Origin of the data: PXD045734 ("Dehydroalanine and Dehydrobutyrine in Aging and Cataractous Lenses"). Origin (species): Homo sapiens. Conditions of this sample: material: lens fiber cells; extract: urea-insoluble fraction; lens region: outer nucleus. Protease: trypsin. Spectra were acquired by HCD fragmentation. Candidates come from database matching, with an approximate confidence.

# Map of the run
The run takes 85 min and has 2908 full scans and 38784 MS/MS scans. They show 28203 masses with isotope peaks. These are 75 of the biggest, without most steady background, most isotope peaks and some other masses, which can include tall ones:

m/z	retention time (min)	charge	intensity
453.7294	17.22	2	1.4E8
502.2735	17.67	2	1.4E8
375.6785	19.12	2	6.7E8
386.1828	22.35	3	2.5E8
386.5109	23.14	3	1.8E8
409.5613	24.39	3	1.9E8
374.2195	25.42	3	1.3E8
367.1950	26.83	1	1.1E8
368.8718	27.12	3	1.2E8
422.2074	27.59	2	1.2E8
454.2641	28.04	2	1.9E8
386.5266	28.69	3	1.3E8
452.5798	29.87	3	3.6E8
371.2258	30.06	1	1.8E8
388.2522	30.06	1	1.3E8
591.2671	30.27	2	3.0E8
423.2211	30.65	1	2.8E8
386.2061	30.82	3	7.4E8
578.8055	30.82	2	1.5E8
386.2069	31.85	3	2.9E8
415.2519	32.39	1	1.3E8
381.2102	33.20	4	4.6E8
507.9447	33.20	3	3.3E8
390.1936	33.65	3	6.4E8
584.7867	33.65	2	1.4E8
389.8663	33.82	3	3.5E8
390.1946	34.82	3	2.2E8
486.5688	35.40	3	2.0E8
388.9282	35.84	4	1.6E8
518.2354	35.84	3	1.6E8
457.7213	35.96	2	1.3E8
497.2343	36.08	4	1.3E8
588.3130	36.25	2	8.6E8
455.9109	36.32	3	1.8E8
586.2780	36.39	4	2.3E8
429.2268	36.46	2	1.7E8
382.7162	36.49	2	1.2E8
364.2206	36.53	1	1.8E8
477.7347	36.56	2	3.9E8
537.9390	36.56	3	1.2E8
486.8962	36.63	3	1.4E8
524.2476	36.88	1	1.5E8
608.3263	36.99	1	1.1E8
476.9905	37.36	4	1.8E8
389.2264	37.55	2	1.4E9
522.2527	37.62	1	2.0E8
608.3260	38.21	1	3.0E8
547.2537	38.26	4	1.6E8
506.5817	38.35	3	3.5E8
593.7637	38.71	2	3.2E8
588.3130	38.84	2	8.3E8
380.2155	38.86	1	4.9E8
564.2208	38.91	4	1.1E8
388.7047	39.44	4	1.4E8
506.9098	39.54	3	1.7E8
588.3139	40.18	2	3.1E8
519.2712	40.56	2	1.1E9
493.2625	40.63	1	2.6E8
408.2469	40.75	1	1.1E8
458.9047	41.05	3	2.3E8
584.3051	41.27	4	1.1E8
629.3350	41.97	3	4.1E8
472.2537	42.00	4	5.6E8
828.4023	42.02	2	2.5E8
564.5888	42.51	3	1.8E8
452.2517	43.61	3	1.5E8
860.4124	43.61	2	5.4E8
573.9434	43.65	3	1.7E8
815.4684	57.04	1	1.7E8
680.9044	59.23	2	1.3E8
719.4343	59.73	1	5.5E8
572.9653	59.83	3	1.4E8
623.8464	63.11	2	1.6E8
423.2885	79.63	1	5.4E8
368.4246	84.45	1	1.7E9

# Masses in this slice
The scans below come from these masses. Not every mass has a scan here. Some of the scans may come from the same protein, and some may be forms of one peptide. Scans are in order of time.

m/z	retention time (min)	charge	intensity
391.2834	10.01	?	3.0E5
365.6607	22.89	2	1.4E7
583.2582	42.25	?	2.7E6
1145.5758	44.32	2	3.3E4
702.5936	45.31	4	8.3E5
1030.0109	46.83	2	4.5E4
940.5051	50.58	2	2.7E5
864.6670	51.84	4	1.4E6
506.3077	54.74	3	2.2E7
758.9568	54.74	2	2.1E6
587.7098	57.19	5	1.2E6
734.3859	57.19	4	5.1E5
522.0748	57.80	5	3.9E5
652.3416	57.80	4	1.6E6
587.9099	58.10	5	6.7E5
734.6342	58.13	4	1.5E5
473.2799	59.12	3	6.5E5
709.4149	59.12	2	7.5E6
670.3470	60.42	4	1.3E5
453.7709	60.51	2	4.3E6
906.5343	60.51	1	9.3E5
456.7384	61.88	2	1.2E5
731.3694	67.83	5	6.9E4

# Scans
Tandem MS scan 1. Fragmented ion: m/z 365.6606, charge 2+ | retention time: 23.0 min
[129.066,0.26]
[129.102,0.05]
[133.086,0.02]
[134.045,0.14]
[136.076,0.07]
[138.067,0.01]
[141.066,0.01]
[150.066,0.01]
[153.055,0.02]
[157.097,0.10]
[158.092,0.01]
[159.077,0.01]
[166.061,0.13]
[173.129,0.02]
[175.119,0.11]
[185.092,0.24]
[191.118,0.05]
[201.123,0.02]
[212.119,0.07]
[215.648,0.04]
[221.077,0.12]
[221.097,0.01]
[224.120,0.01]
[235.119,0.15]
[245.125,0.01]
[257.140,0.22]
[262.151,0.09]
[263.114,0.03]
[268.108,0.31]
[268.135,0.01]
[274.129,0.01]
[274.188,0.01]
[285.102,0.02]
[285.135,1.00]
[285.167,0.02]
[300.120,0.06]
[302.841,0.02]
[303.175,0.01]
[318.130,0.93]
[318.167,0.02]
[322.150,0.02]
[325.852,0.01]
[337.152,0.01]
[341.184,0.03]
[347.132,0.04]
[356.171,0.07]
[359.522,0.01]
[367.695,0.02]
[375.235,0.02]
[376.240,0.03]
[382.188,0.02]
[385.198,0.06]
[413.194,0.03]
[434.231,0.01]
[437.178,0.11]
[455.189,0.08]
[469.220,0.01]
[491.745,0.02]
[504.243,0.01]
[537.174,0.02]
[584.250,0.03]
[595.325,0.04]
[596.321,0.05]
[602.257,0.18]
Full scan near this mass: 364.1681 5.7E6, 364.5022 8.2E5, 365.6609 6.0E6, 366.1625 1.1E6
Fragment matches: 129.066 is b2 | 134.045 is y1 | 221.077 is y2 | 300.120 is y3-H2O | 318.130 is y3 | 322.150 is int HPS | 337.152 is y6++ | 356.171 is int AFH | 382.188 is int FHP | 385.198 is a4 | 413.194 is b4 | 437.178 is y4-H2O | 455.189 is y4 | 469.220 is int FHPS | 584.250 is y5-H2O | 602.257 is y5
Interpretation: GAFHPSN[Deamidated] (prob. 99%)
Source protein: Beta-crystallin B2 (CRYBB2, P43320)

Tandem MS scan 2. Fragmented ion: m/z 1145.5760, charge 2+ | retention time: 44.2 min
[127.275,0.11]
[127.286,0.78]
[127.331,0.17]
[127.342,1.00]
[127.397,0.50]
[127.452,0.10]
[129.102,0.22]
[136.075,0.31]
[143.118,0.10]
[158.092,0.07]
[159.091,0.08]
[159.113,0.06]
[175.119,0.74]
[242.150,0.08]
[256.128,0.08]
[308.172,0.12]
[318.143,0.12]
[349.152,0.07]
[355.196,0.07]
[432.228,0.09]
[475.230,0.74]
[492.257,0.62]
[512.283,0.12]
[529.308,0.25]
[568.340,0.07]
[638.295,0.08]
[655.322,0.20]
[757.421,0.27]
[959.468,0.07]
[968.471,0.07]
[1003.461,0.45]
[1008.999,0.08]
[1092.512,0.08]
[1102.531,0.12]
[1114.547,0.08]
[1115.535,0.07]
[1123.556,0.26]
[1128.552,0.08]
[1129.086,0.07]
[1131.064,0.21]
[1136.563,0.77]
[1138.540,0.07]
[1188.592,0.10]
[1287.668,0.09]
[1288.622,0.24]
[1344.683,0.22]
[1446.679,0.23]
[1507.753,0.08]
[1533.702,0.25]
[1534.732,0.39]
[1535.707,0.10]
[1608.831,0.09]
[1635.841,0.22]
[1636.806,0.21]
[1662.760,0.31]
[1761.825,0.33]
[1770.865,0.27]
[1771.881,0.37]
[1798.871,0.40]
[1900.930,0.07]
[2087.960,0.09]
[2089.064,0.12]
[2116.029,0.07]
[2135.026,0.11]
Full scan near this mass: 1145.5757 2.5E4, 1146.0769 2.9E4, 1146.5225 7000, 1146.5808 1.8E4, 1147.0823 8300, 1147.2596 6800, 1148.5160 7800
Fragment matches: 136.075 is immonium Y | 158.092 is y1-NH3 | 159.091 is immonium W | 159.113 is a2 | 175.119 is y1 | 256.128 is b3-H2O | 318.143 is int YPG | 349.152 is int GYQ | 355.196 is b4-H2O | 475.230 is y4-NH3 | 492.257 is y4 | 512.283 is b5-NH3 | 529.308 is b5 | 638.295 is y5-NH3 | 655.322 is y5 | 757.421 is b7 | 959.468 is y16++ | 968.471 is b18-NH3++ | 1003.461 is y8 | 1008.999 is y17++ | 1102.531 is y9 | 1136.563 is precursor-H2O++ | 1188.592 is b11 | 1287.668 is b12 | 1288.622 is y10 | 1344.683 is b13 | 1446.679 is y12 | 1507.753 is b14 | 1533.702 is y13 | 1662.760 is y14 | 1761.825 is y15 | 1798.871 is b16 | 2116.029 is b19
Interpretation: VSSVRVQ[Deamidated]SGTWVGYQYPGYR (prob. 99%)
Source protein: Beta-crystallin B2 (CRYBB2, P43320)

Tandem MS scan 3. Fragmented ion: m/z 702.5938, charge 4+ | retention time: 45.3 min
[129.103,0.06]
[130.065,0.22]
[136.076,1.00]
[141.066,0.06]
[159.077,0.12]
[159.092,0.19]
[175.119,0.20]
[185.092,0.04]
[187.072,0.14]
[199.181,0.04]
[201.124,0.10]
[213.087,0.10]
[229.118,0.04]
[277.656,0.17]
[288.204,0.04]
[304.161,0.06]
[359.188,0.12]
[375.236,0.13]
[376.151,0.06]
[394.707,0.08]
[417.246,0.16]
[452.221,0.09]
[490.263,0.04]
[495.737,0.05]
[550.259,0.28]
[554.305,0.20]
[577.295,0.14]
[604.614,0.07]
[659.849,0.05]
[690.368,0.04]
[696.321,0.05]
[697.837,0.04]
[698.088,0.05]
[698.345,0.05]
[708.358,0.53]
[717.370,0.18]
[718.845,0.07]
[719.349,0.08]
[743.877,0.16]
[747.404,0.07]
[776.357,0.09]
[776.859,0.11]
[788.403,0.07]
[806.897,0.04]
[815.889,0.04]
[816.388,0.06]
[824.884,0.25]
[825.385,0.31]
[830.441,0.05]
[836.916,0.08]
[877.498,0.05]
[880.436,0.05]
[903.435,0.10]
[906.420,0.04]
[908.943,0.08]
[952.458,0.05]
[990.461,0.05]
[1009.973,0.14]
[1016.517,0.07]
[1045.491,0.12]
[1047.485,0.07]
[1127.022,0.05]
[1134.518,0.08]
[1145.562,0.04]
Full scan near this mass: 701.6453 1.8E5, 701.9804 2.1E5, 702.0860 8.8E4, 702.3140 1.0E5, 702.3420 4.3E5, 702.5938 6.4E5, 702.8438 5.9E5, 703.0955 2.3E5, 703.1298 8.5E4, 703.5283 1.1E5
Fragment matches: none
Interpretation: not identified

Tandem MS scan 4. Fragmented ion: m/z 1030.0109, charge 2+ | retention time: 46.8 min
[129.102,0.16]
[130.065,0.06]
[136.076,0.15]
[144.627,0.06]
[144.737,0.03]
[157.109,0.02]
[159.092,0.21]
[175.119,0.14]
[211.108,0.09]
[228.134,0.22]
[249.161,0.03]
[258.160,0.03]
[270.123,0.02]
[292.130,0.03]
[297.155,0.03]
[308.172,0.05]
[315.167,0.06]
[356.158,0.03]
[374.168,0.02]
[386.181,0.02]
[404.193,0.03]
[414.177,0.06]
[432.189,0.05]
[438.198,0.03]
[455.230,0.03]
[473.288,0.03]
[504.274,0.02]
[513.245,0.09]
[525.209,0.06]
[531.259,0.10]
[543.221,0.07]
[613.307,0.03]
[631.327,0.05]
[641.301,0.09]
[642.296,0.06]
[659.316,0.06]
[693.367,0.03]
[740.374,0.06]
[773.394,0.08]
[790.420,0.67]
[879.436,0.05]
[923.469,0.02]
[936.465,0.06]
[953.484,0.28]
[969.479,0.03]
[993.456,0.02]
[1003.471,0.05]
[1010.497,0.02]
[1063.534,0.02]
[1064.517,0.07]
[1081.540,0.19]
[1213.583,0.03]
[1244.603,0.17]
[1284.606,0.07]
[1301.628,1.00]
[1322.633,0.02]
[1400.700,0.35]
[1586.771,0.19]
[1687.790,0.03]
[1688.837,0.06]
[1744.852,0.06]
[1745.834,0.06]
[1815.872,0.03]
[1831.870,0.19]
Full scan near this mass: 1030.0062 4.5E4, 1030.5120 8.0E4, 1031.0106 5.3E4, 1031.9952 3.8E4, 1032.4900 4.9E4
Fragment matches: 136.076 is immonium Y | 159.092 is immonium W | 211.108 is b2-NH3 | 228.134 is b2 | 292.130 is int YQ | 297.155 is b3-H2O | 315.167 is b3 | 374.168 is int QSGT | 432.189 is int SGTW | 455.230 is b5-H2O | 473.288 is y4 | 641.301 is b6-H2O | 642.296 is b6-NH3 | 659.316 is b6 | 693.367 is y6 | 740.374 is b7-H2O | 773.394 is y7-NH3 | 790.420 is y7 | 936.465 is y8-NH3 | 953.484 is y8 | 1064.517 is y9-NH3 | 1081.540 is y9 | 1244.603 is y10 | 1284.606 is y11-NH3 | 1301.628 is y11 | 1400.700 is y12 | 1586.771 is y13 | 1744.852 is y15 | 1831.870 is y16
Interpretation: VQSGTWVGYQYPGYRGLQ (prob. 99%)
Source protein: Beta-crystallin B2 (CRYBB2, P43320)

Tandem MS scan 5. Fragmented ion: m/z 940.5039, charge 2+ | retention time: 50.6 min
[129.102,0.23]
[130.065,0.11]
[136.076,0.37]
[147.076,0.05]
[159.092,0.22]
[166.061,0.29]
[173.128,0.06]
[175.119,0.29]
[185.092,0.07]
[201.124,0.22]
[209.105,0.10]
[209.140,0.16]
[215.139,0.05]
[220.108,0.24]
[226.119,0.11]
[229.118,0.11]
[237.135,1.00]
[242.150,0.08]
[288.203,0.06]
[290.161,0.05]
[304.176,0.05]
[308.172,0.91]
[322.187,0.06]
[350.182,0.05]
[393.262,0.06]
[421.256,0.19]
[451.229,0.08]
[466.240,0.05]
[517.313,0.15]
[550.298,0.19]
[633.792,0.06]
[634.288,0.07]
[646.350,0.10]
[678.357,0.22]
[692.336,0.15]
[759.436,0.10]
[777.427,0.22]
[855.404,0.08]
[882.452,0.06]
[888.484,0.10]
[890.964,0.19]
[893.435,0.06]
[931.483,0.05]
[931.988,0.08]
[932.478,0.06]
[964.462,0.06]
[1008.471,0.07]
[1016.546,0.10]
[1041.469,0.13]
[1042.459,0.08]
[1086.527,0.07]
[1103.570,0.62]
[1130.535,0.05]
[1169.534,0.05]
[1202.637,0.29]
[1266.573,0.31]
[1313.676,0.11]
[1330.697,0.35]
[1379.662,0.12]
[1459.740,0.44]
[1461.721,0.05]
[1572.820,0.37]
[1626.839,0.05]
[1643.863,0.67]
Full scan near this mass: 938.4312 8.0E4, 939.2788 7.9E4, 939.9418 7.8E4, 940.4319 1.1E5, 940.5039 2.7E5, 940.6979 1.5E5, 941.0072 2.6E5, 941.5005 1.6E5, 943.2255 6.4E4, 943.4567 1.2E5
Fragment matches: 175.119 is y1 | 209.105 is int HA | 209.140 is a2 | 237.135 is b2 | 242.150 is int QL | 288.203 is y2 | 290.161 is b3-H2O | 308.172 is b3 | 322.187 is int HAL | 393.262 is a4 | 421.256 is b4 | 451.229 is int HALE | 517.313 is y4 | 550.298 is b5 | 646.350 is y5 | 678.357 is b6 | 759.436 is y6 | 777.427 is b7 | 882.452 is y15-NH3++ | 888.484 is y7 | 890.964 is y15++ | 931.988 is precursor-NH3++ | 1016.546 is y8 | 1103.570 is y9 | 1202.637 is y10 | 1313.676 is y11-NH3 | 1330.697 is y11 | 1459.740 is y12 | 1572.820 is y13 | 1626.839 is y14-NH3 | 1643.863 is y14
Interpretation: VHALEQVSQELETQLR (prob. 99%)
Source protein: Phakinin (BFSP2, Q13515)

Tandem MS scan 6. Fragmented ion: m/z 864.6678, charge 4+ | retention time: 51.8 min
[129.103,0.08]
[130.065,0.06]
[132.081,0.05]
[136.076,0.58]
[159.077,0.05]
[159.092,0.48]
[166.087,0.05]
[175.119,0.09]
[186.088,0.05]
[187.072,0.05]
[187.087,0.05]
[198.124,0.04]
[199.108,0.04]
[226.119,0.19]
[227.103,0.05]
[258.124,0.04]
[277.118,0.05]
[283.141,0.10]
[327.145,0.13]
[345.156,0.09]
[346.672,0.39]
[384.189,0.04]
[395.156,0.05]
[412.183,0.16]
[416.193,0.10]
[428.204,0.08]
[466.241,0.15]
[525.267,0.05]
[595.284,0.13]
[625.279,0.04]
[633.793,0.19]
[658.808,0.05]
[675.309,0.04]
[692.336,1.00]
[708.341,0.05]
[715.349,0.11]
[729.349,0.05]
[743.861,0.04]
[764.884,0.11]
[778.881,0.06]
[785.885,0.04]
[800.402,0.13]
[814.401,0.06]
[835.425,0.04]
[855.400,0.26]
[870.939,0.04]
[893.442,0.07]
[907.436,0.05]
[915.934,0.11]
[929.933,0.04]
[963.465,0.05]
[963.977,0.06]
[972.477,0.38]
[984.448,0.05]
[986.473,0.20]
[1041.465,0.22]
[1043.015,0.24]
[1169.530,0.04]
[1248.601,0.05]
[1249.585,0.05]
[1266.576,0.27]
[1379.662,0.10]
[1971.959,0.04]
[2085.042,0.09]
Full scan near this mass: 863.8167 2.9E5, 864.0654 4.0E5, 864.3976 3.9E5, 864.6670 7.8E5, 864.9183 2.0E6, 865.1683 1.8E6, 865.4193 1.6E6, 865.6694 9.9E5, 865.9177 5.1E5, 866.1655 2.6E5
Fragment matches: 129.103 is y1-H2O | 384.189 is y7-H2O++ | 466.241 is y4 | 729.349 is b14++ | 764.884 is b15++ | 907.436 is y16++ | 963.977 is y17++ | 1043.015 is y19++ | 1249.585 is y11 | 2085.042 is y19
Interpretation: KPTRC[Carbamidomethyl]SPVSSVGNSALLC[Carbamidomethyl]PHGGLM[Oxidation]FTFASMTK picked at isotope +1 (prob. 35%); else KPTRC[Carbamidomethyl]SPVSSVGN[Deamidated]SALLC[Carbamidomethyl]PHGGLM[Oxidation]FTFASMTK (prob. 5%); else none of these (prob. 60%)
Deamidation and a 13C precursor both add about 1 Da.
Source protein: Ubiquitin carboxyl-terminal hydrolase 48 (USP48, Q86UV5), if the peptide is right

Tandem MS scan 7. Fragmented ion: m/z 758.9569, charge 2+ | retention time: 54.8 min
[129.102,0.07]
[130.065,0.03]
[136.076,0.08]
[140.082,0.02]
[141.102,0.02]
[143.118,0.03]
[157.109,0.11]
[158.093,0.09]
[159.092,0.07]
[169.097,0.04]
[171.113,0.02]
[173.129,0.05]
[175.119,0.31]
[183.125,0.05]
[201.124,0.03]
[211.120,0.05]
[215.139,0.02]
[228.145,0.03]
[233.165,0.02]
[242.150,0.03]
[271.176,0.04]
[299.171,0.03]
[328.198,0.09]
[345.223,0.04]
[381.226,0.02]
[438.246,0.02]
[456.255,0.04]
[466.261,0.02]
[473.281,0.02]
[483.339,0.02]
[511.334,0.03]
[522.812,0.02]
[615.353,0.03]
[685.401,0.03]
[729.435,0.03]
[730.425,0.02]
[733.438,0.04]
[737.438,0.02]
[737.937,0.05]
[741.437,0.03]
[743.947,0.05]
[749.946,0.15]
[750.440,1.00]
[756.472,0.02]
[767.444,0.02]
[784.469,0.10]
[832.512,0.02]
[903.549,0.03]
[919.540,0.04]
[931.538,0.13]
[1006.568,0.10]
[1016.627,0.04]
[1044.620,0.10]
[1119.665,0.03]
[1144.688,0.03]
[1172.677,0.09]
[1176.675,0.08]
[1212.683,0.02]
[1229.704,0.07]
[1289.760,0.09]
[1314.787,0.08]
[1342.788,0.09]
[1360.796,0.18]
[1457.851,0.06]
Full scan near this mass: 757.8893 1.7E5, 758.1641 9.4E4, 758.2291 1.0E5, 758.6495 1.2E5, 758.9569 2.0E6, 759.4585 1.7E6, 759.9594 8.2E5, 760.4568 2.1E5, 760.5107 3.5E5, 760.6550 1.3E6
Fragment matches: 143.118 is int LG-CO | 157.109 is y1-H2O | 158.093 is y1-NH3 | 171.113 is int LG | 173.129 is int IS-CO | 175.119 is y1 | 201.124 is int IS | 211.120 is b2-NH3 | 228.145 is b2 | 242.150 is int LQ | 271.176 is y2-NH3 | 299.171 is int LQG | 328.198 is y3-NH3 | 345.223 is y3 | 381.226 is b4-NH3 | 456.255 is y4-NH3 | 473.281 is y4 | 483.339 is a5 | 511.334 is b5 | 522.812 is b10++ | 615.353 is b12++ | 685.401 is b7 | 733.438 is y6 | 749.946 is precursor-H2O++ | 750.440 is precursor-NH3++ | 756.472 is a8 | 767.444 is b8-NH3 | 784.469 is b8 | 832.512 is y7 | 919.540 is y8 | 931.538 is b9 | 1006.568 is y9 | 1016.627 is a10 | 1044.620 is b10 | 1119.665 is y10 | 1144.688 is a11 | 1172.677 is b11 | 1176.675 is y11 | 1212.683 is b12-NH3 | 1229.704 is b12 | 1289.760 is y12 | 1314.787 is a13 | 1342.788 is b13 | 1360.796 is y13
Interpretation: RALGISSVFLQGLR (prob. 99%)
Source protein: Phakinin (BFSP2, Q13515)

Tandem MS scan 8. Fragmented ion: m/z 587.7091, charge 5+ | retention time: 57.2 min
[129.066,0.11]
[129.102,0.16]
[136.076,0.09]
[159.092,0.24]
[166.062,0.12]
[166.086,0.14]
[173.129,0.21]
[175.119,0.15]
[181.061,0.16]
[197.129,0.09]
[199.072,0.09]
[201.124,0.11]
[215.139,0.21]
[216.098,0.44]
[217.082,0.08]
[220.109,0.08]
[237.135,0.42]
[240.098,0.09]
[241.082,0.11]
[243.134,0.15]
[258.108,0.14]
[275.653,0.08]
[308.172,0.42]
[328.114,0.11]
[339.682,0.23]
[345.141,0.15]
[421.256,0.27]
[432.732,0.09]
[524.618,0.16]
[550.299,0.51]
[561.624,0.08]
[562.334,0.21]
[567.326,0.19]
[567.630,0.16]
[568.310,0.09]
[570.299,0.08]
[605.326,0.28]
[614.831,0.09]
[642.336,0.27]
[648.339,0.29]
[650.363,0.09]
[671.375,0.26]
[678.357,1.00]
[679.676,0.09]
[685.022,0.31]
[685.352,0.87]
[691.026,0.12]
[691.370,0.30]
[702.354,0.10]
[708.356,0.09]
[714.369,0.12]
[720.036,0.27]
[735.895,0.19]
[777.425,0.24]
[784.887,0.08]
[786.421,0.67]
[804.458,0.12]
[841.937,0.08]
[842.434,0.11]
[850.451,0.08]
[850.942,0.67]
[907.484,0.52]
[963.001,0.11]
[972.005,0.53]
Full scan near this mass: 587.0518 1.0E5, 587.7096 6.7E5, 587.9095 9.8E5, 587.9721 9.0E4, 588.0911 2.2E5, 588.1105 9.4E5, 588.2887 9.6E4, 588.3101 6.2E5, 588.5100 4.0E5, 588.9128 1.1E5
Compared with scan 5, the neutral mass is about 1054.52 Da heavier. The peaks in common include scan 5's b2, b3, b4, b5, b6, b7 and y1.
Fragment matches: 175.119 is y1 | 199.072 is int ES-H2O | 215.139 is int LE-CO | 216.098 is int SQ | 217.082 is int ES | 237.135 is b2 | 240.098 is int EQ-H2O | 243.134 is int LE | 258.108 is int EQ | 275.653 is b5++ | 308.172 is b3 | 339.682 is b6++ | 345.141 is int SQE | 421.256 is b4 | 432.732 is b8++ | 524.618 is y13+++ | 550.299 is b5 | 562.334 is y5 | 567.630 is y14+++ | 605.326 is y15+++ | 614.831 is y10++ | 648.339 is y16+++ | 650.363 is a6 | 671.375 is y11++ | 678.357 is b6 | 691.026 is y17+++ | 691.370 is y6 | 720.036 is y18+++ | 735.895 is y12++ | 777.425 is b7 | 786.421 is y13++ | 804.458 is y7 | 841.937 is y14-H2O++ | 842.434 is y14-NH3++ | 850.942 is y14++ | 907.484 is y15++ | 963.001 is y16-H2O++ | 972.005 is y16++
Interpretation: VHALEQVSQELETQ[Deamidated]LRMHLESKATR (prob. 98%)
Source protein: Phakinin (BFSP2, Q13515)

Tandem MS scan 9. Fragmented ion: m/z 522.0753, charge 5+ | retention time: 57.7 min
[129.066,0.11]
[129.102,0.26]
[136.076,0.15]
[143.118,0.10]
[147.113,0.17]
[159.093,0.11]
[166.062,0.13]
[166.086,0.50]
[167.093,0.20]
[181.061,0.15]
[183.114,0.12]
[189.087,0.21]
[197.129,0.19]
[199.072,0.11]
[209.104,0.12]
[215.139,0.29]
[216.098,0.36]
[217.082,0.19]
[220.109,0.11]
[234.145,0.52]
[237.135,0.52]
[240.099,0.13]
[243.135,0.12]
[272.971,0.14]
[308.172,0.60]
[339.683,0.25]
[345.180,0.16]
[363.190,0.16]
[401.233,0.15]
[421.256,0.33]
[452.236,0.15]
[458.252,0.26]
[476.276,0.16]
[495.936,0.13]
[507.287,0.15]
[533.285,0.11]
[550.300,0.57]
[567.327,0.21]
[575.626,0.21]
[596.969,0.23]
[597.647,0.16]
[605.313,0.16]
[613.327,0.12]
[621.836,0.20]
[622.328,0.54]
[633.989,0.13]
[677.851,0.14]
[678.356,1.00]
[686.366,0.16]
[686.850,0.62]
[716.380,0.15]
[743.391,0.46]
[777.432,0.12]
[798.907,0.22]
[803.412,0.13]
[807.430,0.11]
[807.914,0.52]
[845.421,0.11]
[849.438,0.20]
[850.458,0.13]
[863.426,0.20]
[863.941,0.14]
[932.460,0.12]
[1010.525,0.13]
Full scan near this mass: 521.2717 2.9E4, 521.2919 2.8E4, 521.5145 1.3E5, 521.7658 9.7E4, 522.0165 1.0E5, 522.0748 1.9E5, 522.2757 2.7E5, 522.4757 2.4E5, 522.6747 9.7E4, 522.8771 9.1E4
Compared with scan 8, this peptide measures about 328.17 Da lighter. The peaks in common include scan 8's b2, b3, b4, b5, b6, b6++ and b7. Shifted by that mass, divided by the ion's charge: that scan's y11++ to 507.287 (y8++ here), y13++ to 622.328 (y10++ here), y14++ to 686.850 (y11++ here), y15++ to 743.391 (y12++ here), y15+++ to 495.936 (y12+++ here).
Fragment matches: 129.102 is y1-H2O | 147.113 is y1 | 189.087 is int ES-CO | 199.072 is int ES-H2O | 209.104 is int HA | 215.139 is int LE-CO | 216.098 is int SQ | 217.082 is int ES | 234.145 is y2 | 237.135 is b2 | 243.135 is int LE | 308.172 is b3 | 339.683 is b6++ | 345.180 is y3-H2O | 363.190 is y3 | 401.233 is int LRM | 421.256 is b4 | 476.276 is y4 | 495.936 is y12+++ | 507.287 is y8++ | 550.300 is b5 | 613.327 is y5 | 622.328 is y10++ | 677.851 is y11-H2O++ | 678.356 is b6 | 686.850 is y11++ | 743.391 is y12++ | 777.432 is b7 | 798.907 is y13-H2O++ | 807.914 is y13++ | 845.421 is b15-NH3++ | 863.426 is y14-NH3++
Interpretation: VHALEQVSQELETQ[Deamidated]LRMHLESK (prob. 90%)
Source protein: Phakinin (BFSP2, Q13515)

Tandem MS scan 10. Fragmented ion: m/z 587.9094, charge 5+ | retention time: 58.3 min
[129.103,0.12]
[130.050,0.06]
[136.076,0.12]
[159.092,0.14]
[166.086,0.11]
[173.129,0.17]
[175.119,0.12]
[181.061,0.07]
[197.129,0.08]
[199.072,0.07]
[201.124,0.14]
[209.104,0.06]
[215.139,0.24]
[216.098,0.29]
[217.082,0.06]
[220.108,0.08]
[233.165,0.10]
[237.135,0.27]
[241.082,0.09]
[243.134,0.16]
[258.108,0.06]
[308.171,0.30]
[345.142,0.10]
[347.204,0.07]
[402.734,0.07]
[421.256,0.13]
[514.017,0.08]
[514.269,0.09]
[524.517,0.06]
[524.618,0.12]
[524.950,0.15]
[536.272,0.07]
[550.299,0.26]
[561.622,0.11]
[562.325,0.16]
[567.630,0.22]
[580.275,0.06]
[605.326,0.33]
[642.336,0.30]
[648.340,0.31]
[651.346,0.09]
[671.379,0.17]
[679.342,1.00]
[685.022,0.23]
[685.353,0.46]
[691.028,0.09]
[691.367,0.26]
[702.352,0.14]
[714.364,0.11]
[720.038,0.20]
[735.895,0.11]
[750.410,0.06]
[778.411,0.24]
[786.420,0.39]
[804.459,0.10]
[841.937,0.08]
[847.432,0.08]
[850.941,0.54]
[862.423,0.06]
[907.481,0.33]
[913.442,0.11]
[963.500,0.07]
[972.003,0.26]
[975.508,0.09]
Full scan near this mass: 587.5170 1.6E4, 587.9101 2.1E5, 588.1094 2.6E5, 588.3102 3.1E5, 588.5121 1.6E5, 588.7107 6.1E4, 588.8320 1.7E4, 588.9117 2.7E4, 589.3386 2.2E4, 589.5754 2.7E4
Relative to scan 8, the neutral mass is about 1.00 Da heavier. Shared peaks include scan 8's y14++, y14+++, y15++, y15+++, y16++, y16+++, y17+++ and y18+++. Moved by the same mass: scan 8's b6 to 679.342, b7 to 778.411.
Fragment matches: 175.119 is y1 | 199.072 is int ES-H2O | 209.104 is int HA | 215.139 is int LE-CO | 216.098 is int SQ | 217.082 is int ES | 237.135 is b2 | 243.134 is int LE | 258.108 is int QE | 308.171 is b3 | 345.142 is int SQE | 347.204 is y3 | 402.734 is y7++ | 421.256 is b4 | 524.618 is y13+++ | 524.950 is y13+++ isotope | 550.299 is b5 | 567.630 is y14+++ | 605.326 is y15+++ | 648.340 is y16+++ | 651.346 is a6 | 671.379 is y11++ | 679.342 is b6 | 691.028 is y17+++ | 720.038 is y18+++ | 735.895 is y12++ | 750.410 is a7 | 778.411 is b7 | 786.420 is y13++ | 804.459 is y7 | 841.937 is y14-H2O++ | 847.432 is b8-H2O | 850.941 is y14++ | 907.481 is y15++ | 963.500 is y16-NH3++ | 972.003 is y16++
Interpretation: VHALEQ[Deamidated]VSQELETQ[Deamidated]LRMHLESKATR (prob. 90%); else VHALEQVSQELETQ[Deamidated]LRMHLESKATR picked at isotope +1 (prob. 5%)
Deamidation and a 13C precursor both add about 1 Da.
Source protein: Phakinin (BFSP2, Q13515)

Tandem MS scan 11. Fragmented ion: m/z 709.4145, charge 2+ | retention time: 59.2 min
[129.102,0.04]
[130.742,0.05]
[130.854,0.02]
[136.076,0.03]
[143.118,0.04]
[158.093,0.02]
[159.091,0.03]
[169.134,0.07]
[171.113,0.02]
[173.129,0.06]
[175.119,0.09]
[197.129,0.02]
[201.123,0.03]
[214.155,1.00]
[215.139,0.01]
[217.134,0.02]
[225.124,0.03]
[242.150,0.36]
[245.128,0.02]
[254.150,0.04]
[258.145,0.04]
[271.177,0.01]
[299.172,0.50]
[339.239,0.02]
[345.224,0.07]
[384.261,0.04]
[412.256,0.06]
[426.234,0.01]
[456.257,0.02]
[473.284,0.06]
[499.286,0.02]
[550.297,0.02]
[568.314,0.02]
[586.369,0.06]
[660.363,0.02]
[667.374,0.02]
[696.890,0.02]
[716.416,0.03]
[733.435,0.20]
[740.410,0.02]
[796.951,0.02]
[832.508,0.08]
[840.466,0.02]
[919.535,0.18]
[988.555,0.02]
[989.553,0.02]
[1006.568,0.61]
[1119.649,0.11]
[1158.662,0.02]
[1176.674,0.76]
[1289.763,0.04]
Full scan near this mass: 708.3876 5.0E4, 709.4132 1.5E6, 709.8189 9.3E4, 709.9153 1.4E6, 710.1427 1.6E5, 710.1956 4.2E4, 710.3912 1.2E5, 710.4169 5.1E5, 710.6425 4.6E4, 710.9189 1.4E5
Against scan 7, this peptide measures about 99.08 Da lighter. Recurring here: that scan's y4, y6, y7, y8, y9, y10, y11 and y12. Moved by the same mass: scan 7's b5 to 412.256 (b4 here).
Fragment matches: 143.118 is int LG-CO | 158.093 is y1-NH3 | 171.113 is int LG | 173.129 is int IS-CO | 175.119 is y1 | 201.123 is int IS | 214.155 is a2 | 242.150 is b2 | 258.145 is int GIS | 271.177 is a3 | 299.172 is b3 | 345.224 is y3 | 384.261 is a4 | 412.256 is b4 | 456.257 is y4-NH3 | 473.284 is y4 | 499.286 is b5 | 568.314 is b6-H2O | 586.369 is y5 | 667.374 is b7-H2O | 716.416 is y6-NH3 | 733.435 is y6 | 832.508 is y7 | 919.535 is y8 | 988.555 is y9-H2O | 989.553 is y9-H2O isotope | 1006.568 is y9 | 1119.649 is y10 | 1158.662 is y11-H2O | 1176.674 is y11 | 1289.763 is y12
Interpretation: [Carbamidomethyl]-ALGISSVFLQGLR (prob. 85%); else none of these (prob. 15%)
Source protein: Phakinin (BFSP2, Q13515)

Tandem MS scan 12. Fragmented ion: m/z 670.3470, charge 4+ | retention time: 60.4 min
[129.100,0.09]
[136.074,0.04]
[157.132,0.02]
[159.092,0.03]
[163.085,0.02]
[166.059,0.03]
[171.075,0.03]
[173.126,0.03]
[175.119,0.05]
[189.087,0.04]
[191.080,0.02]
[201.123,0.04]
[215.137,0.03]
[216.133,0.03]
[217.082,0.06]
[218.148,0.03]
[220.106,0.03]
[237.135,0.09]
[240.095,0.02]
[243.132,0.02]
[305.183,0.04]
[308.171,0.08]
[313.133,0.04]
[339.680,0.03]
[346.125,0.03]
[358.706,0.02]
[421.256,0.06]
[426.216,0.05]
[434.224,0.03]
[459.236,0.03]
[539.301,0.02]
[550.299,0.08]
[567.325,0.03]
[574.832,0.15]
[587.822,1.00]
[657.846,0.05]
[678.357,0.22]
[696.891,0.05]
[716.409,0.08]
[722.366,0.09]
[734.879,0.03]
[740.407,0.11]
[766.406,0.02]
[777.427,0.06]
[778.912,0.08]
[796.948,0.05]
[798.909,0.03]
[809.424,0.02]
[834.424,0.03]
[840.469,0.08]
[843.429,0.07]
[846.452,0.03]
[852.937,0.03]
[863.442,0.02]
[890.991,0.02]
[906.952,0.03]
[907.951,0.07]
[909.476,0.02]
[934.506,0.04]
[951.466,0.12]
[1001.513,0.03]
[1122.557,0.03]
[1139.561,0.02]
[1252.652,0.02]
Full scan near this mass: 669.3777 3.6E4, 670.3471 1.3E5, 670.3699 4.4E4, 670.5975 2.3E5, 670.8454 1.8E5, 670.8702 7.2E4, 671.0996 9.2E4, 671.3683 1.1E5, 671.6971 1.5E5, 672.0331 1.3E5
Fragment matches: 129.100 is y1-H2O | 216.133 is y2-H2O | 237.135 is b2 | 308.171 is b3 | 339.680 is b6++ | 421.256 is b4 | 550.299 is b5 | 678.357 is b6 | 777.427 is b7 | 846.452 is b8-H2O | 907.951 is y14++ | 951.466 is y15++
Interpretation: VHALEQVSQELETQLRM[Oxidation]H[Carbamidomethyl]LESK (prob. 20%); else VHALEQVSQELETQLRM[Oxidation]HLE[Carbamidomethyl]SK (prob. 5%); else VHALEQVSQELE[Carbamidomethyl]TQLRM[Oxidation]HLESK (prob. 5%); else VHALEQVSQE[Carbamidomethyl]LETQLRM[Oxidation]HLESK (prob. 5%); else none of these (prob. 65%)
These differ only in where the modification sits.
Source protein: Phakinin (BFSP2, Q13515), if the peptide is right

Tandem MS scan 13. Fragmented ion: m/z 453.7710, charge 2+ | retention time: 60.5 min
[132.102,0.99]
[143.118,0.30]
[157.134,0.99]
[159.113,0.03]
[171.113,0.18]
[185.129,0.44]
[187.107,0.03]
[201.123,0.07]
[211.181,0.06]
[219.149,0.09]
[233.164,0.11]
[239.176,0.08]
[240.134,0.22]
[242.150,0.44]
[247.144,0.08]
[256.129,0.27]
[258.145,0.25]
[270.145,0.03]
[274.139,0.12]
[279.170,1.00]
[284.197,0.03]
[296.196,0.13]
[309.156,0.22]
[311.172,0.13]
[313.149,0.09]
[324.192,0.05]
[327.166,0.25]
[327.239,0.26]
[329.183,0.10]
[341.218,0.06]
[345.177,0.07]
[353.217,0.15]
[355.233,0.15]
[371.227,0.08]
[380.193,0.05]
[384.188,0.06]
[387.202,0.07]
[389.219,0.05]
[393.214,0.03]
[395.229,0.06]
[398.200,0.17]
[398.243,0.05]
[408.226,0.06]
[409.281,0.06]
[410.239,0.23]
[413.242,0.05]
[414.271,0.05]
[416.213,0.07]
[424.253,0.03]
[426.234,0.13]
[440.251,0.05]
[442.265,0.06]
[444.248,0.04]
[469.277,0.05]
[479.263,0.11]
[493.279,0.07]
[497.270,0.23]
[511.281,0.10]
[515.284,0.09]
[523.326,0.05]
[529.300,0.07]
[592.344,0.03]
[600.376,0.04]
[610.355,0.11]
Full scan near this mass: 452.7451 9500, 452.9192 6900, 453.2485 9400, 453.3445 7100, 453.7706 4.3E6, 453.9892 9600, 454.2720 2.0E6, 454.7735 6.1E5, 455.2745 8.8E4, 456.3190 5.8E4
Fragment matches: 132.102 is y1 | 143.118 is int LG-CO | 157.134 is a2 | 159.113 is int SV-CO | 171.113 is int LG | 185.129 is b2 | 187.107 is int SV | 201.123 is int IS | 219.149 is int VF-CO | 240.134 is int GIS-H2O | 242.150 is b3 | 247.144 is int VF | 256.129 is int SSV-H2O | 258.145 is int GIS | 274.139 is int SSV | 279.170 is y2 | 284.197 is int LGI | 327.239 is a4 | 345.177 is int GISS | 355.233 is b4 | 371.227 is int LGIS | 414.271 is a5 | 424.253 is b5-H2O | 442.265 is b5 | 529.300 is b6 | 610.355 is b7-H2O
Interpretation: ALGISSVFL (prob. 99%)
Source protein: Phakinin (BFSP2, Q13515)

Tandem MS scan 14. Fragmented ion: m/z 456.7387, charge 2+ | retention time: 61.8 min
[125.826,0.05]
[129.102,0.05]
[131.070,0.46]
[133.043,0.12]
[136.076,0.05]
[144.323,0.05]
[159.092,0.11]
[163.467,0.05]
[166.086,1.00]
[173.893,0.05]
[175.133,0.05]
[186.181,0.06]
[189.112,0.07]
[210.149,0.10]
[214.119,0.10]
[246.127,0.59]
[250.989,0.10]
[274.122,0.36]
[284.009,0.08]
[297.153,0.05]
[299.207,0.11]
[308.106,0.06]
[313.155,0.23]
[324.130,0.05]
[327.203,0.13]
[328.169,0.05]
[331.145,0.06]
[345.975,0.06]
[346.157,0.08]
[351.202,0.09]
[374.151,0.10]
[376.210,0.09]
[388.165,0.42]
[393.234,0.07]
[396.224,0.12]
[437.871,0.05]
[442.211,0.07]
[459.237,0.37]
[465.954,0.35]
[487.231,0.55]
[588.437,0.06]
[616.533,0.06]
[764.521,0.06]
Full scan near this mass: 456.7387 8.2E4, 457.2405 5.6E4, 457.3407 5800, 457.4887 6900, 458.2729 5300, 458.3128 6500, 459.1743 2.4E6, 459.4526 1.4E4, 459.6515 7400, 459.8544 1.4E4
Fragment matches: 133.043 is a1 | 166.086 is y1 | 214.119 is int GGV | 246.127 is a2 | 274.122 is b2 | 313.155 is y2 | 327.203 is int IGGV | 331.145 is b3 | 388.165 is b4 | 459.237 is a5 | 487.231 is b5
Interpretation: C[Carbamidomethyl]IGGVIFF (prob. 99%)
Source protein: Fructose-bisphosphate aldolase C (ALDOC, P09972)

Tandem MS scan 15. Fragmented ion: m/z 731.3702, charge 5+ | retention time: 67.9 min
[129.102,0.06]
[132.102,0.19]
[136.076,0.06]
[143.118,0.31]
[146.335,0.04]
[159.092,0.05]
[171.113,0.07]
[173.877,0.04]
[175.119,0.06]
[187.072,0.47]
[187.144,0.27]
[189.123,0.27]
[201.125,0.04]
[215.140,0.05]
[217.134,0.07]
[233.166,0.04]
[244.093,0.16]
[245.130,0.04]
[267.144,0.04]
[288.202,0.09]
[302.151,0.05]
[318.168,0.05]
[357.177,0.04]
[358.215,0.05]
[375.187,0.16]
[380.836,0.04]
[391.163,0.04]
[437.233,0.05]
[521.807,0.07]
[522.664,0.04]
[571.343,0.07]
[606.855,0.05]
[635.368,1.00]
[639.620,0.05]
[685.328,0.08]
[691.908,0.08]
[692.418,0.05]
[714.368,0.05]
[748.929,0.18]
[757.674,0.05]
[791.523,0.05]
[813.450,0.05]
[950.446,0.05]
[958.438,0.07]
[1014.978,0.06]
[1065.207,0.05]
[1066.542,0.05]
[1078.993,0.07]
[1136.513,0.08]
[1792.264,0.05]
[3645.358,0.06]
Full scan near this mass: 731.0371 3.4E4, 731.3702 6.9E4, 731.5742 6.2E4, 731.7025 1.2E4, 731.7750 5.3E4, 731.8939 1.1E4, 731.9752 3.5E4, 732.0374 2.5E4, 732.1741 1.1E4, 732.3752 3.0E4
Fragment matches: 143.118 is a2 | 159.092 is immonium W | 171.113 is b2 | 175.119 is y1 | 187.072 is int DA | 187.144 is int TL-CO | 215.140 is int TL | 244.093 is int EN | 288.202 is y2 | 357.177 is int LEN | 521.807 is y9++ | 606.855 is y11++ | 635.368 is y12++ | 691.908 is y13++ | 748.929 is y14++ | 757.674 is b19+++ | 813.450 is y15++ | 1078.993 is b18++
Interpretation: GLENTLHDAKHWHDMELQ[Deamidated]NLGAVVGRLEAELR (prob. 70%); else GLEN[Deamidated]TLHDAKHWHDMELQNLGAVVGRLEAELR (prob. 15%); else none of these (prob. 15%)
These differ only in where the modification sits.
Source protein: Phakinin (BFSP2, Q13515)

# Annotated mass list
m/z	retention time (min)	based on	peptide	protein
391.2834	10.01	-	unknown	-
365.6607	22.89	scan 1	GAFHPSN[Deamidated]	CRYBB2
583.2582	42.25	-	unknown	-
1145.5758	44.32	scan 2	VSSVRVQ[Deamidated]SGTWVGYQYPGYR	CRYBB2
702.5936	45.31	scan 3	unknown	-
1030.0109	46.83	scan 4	VQSGTWVGYQYPGYRGLQ	CRYBB2
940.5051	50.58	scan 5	VHALEQVSQELETQLR	BFSP2
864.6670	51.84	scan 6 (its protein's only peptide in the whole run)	KPTRC[Carbamidomethyl]SPVSSVGNSALLC[Carbamidomethyl]PHGGLM[Oxidation]FTFASMTK picked at isotope +1 (only a guess)	USP48, if the peptide is right (rests on one peptide)
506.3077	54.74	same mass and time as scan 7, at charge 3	RALGISSVFLQGLR	BFSP2
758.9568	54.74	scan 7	RALGISSVFLQGLR	BFSP2
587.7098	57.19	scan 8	VHALEQVSQELETQ[Deamidated]LRMHLESKATR	BFSP2
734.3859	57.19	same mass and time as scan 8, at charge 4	VHALEQVSQELETQ[Deamidated]LRMHLESKATR	BFSP2
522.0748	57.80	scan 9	VHALEQVSQELETQ[Deamidated]LRMHLESK	BFSP2
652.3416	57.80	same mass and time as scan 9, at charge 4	VHALEQVSQELETQ[Deamidated]LRMHLESK	BFSP2
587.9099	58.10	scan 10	VHALEQ[Deamidated]VSQELETQ[Deamidated]LRMHLESKATR	BFSP2
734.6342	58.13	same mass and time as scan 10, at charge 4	VHALEQ[Deamidated]VSQELETQ[Deamidated]LRMHLESKATR	BFSP2
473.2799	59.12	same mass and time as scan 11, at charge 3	[Carbamidomethyl]-ALGISSVFLQGLR	BFSP2
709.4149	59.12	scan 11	[Carbamidomethyl]-ALGISSVFLQGLR	BFSP2
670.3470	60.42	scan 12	VHALEQVSQELETQLRM[Oxidation]H[Carbamidomethyl]LESK (only a guess)	BFSP2, if the peptide is right
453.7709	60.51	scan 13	ALGISSVFL	BFSP2
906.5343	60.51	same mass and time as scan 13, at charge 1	ALGISSVFL	BFSP2
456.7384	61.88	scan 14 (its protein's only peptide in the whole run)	C[Carbamidomethyl]IGGVIFF	ALDOC (rests on one peptide)
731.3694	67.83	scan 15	GLENTLHDAKHWHDMELQ[Deamidated]NLGAVVGRLEAELR (site uncertain)	BFSP2

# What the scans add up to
- Scans 1, 2 and 4: 3 peptides of Beta-crystallin B2 (CRYBB2, P43320). These scans cover residues 141-163 and 199-205 of its 205 residues.
- Scans 5, 7, 8, 9, 10, 11, 13 and 15: 7 peptides of Phakinin (BFSP2, Q13515). These scans cover residues 76-89, 122-146 and 344-375 of its 415 residues. Scan 12 may belong here too.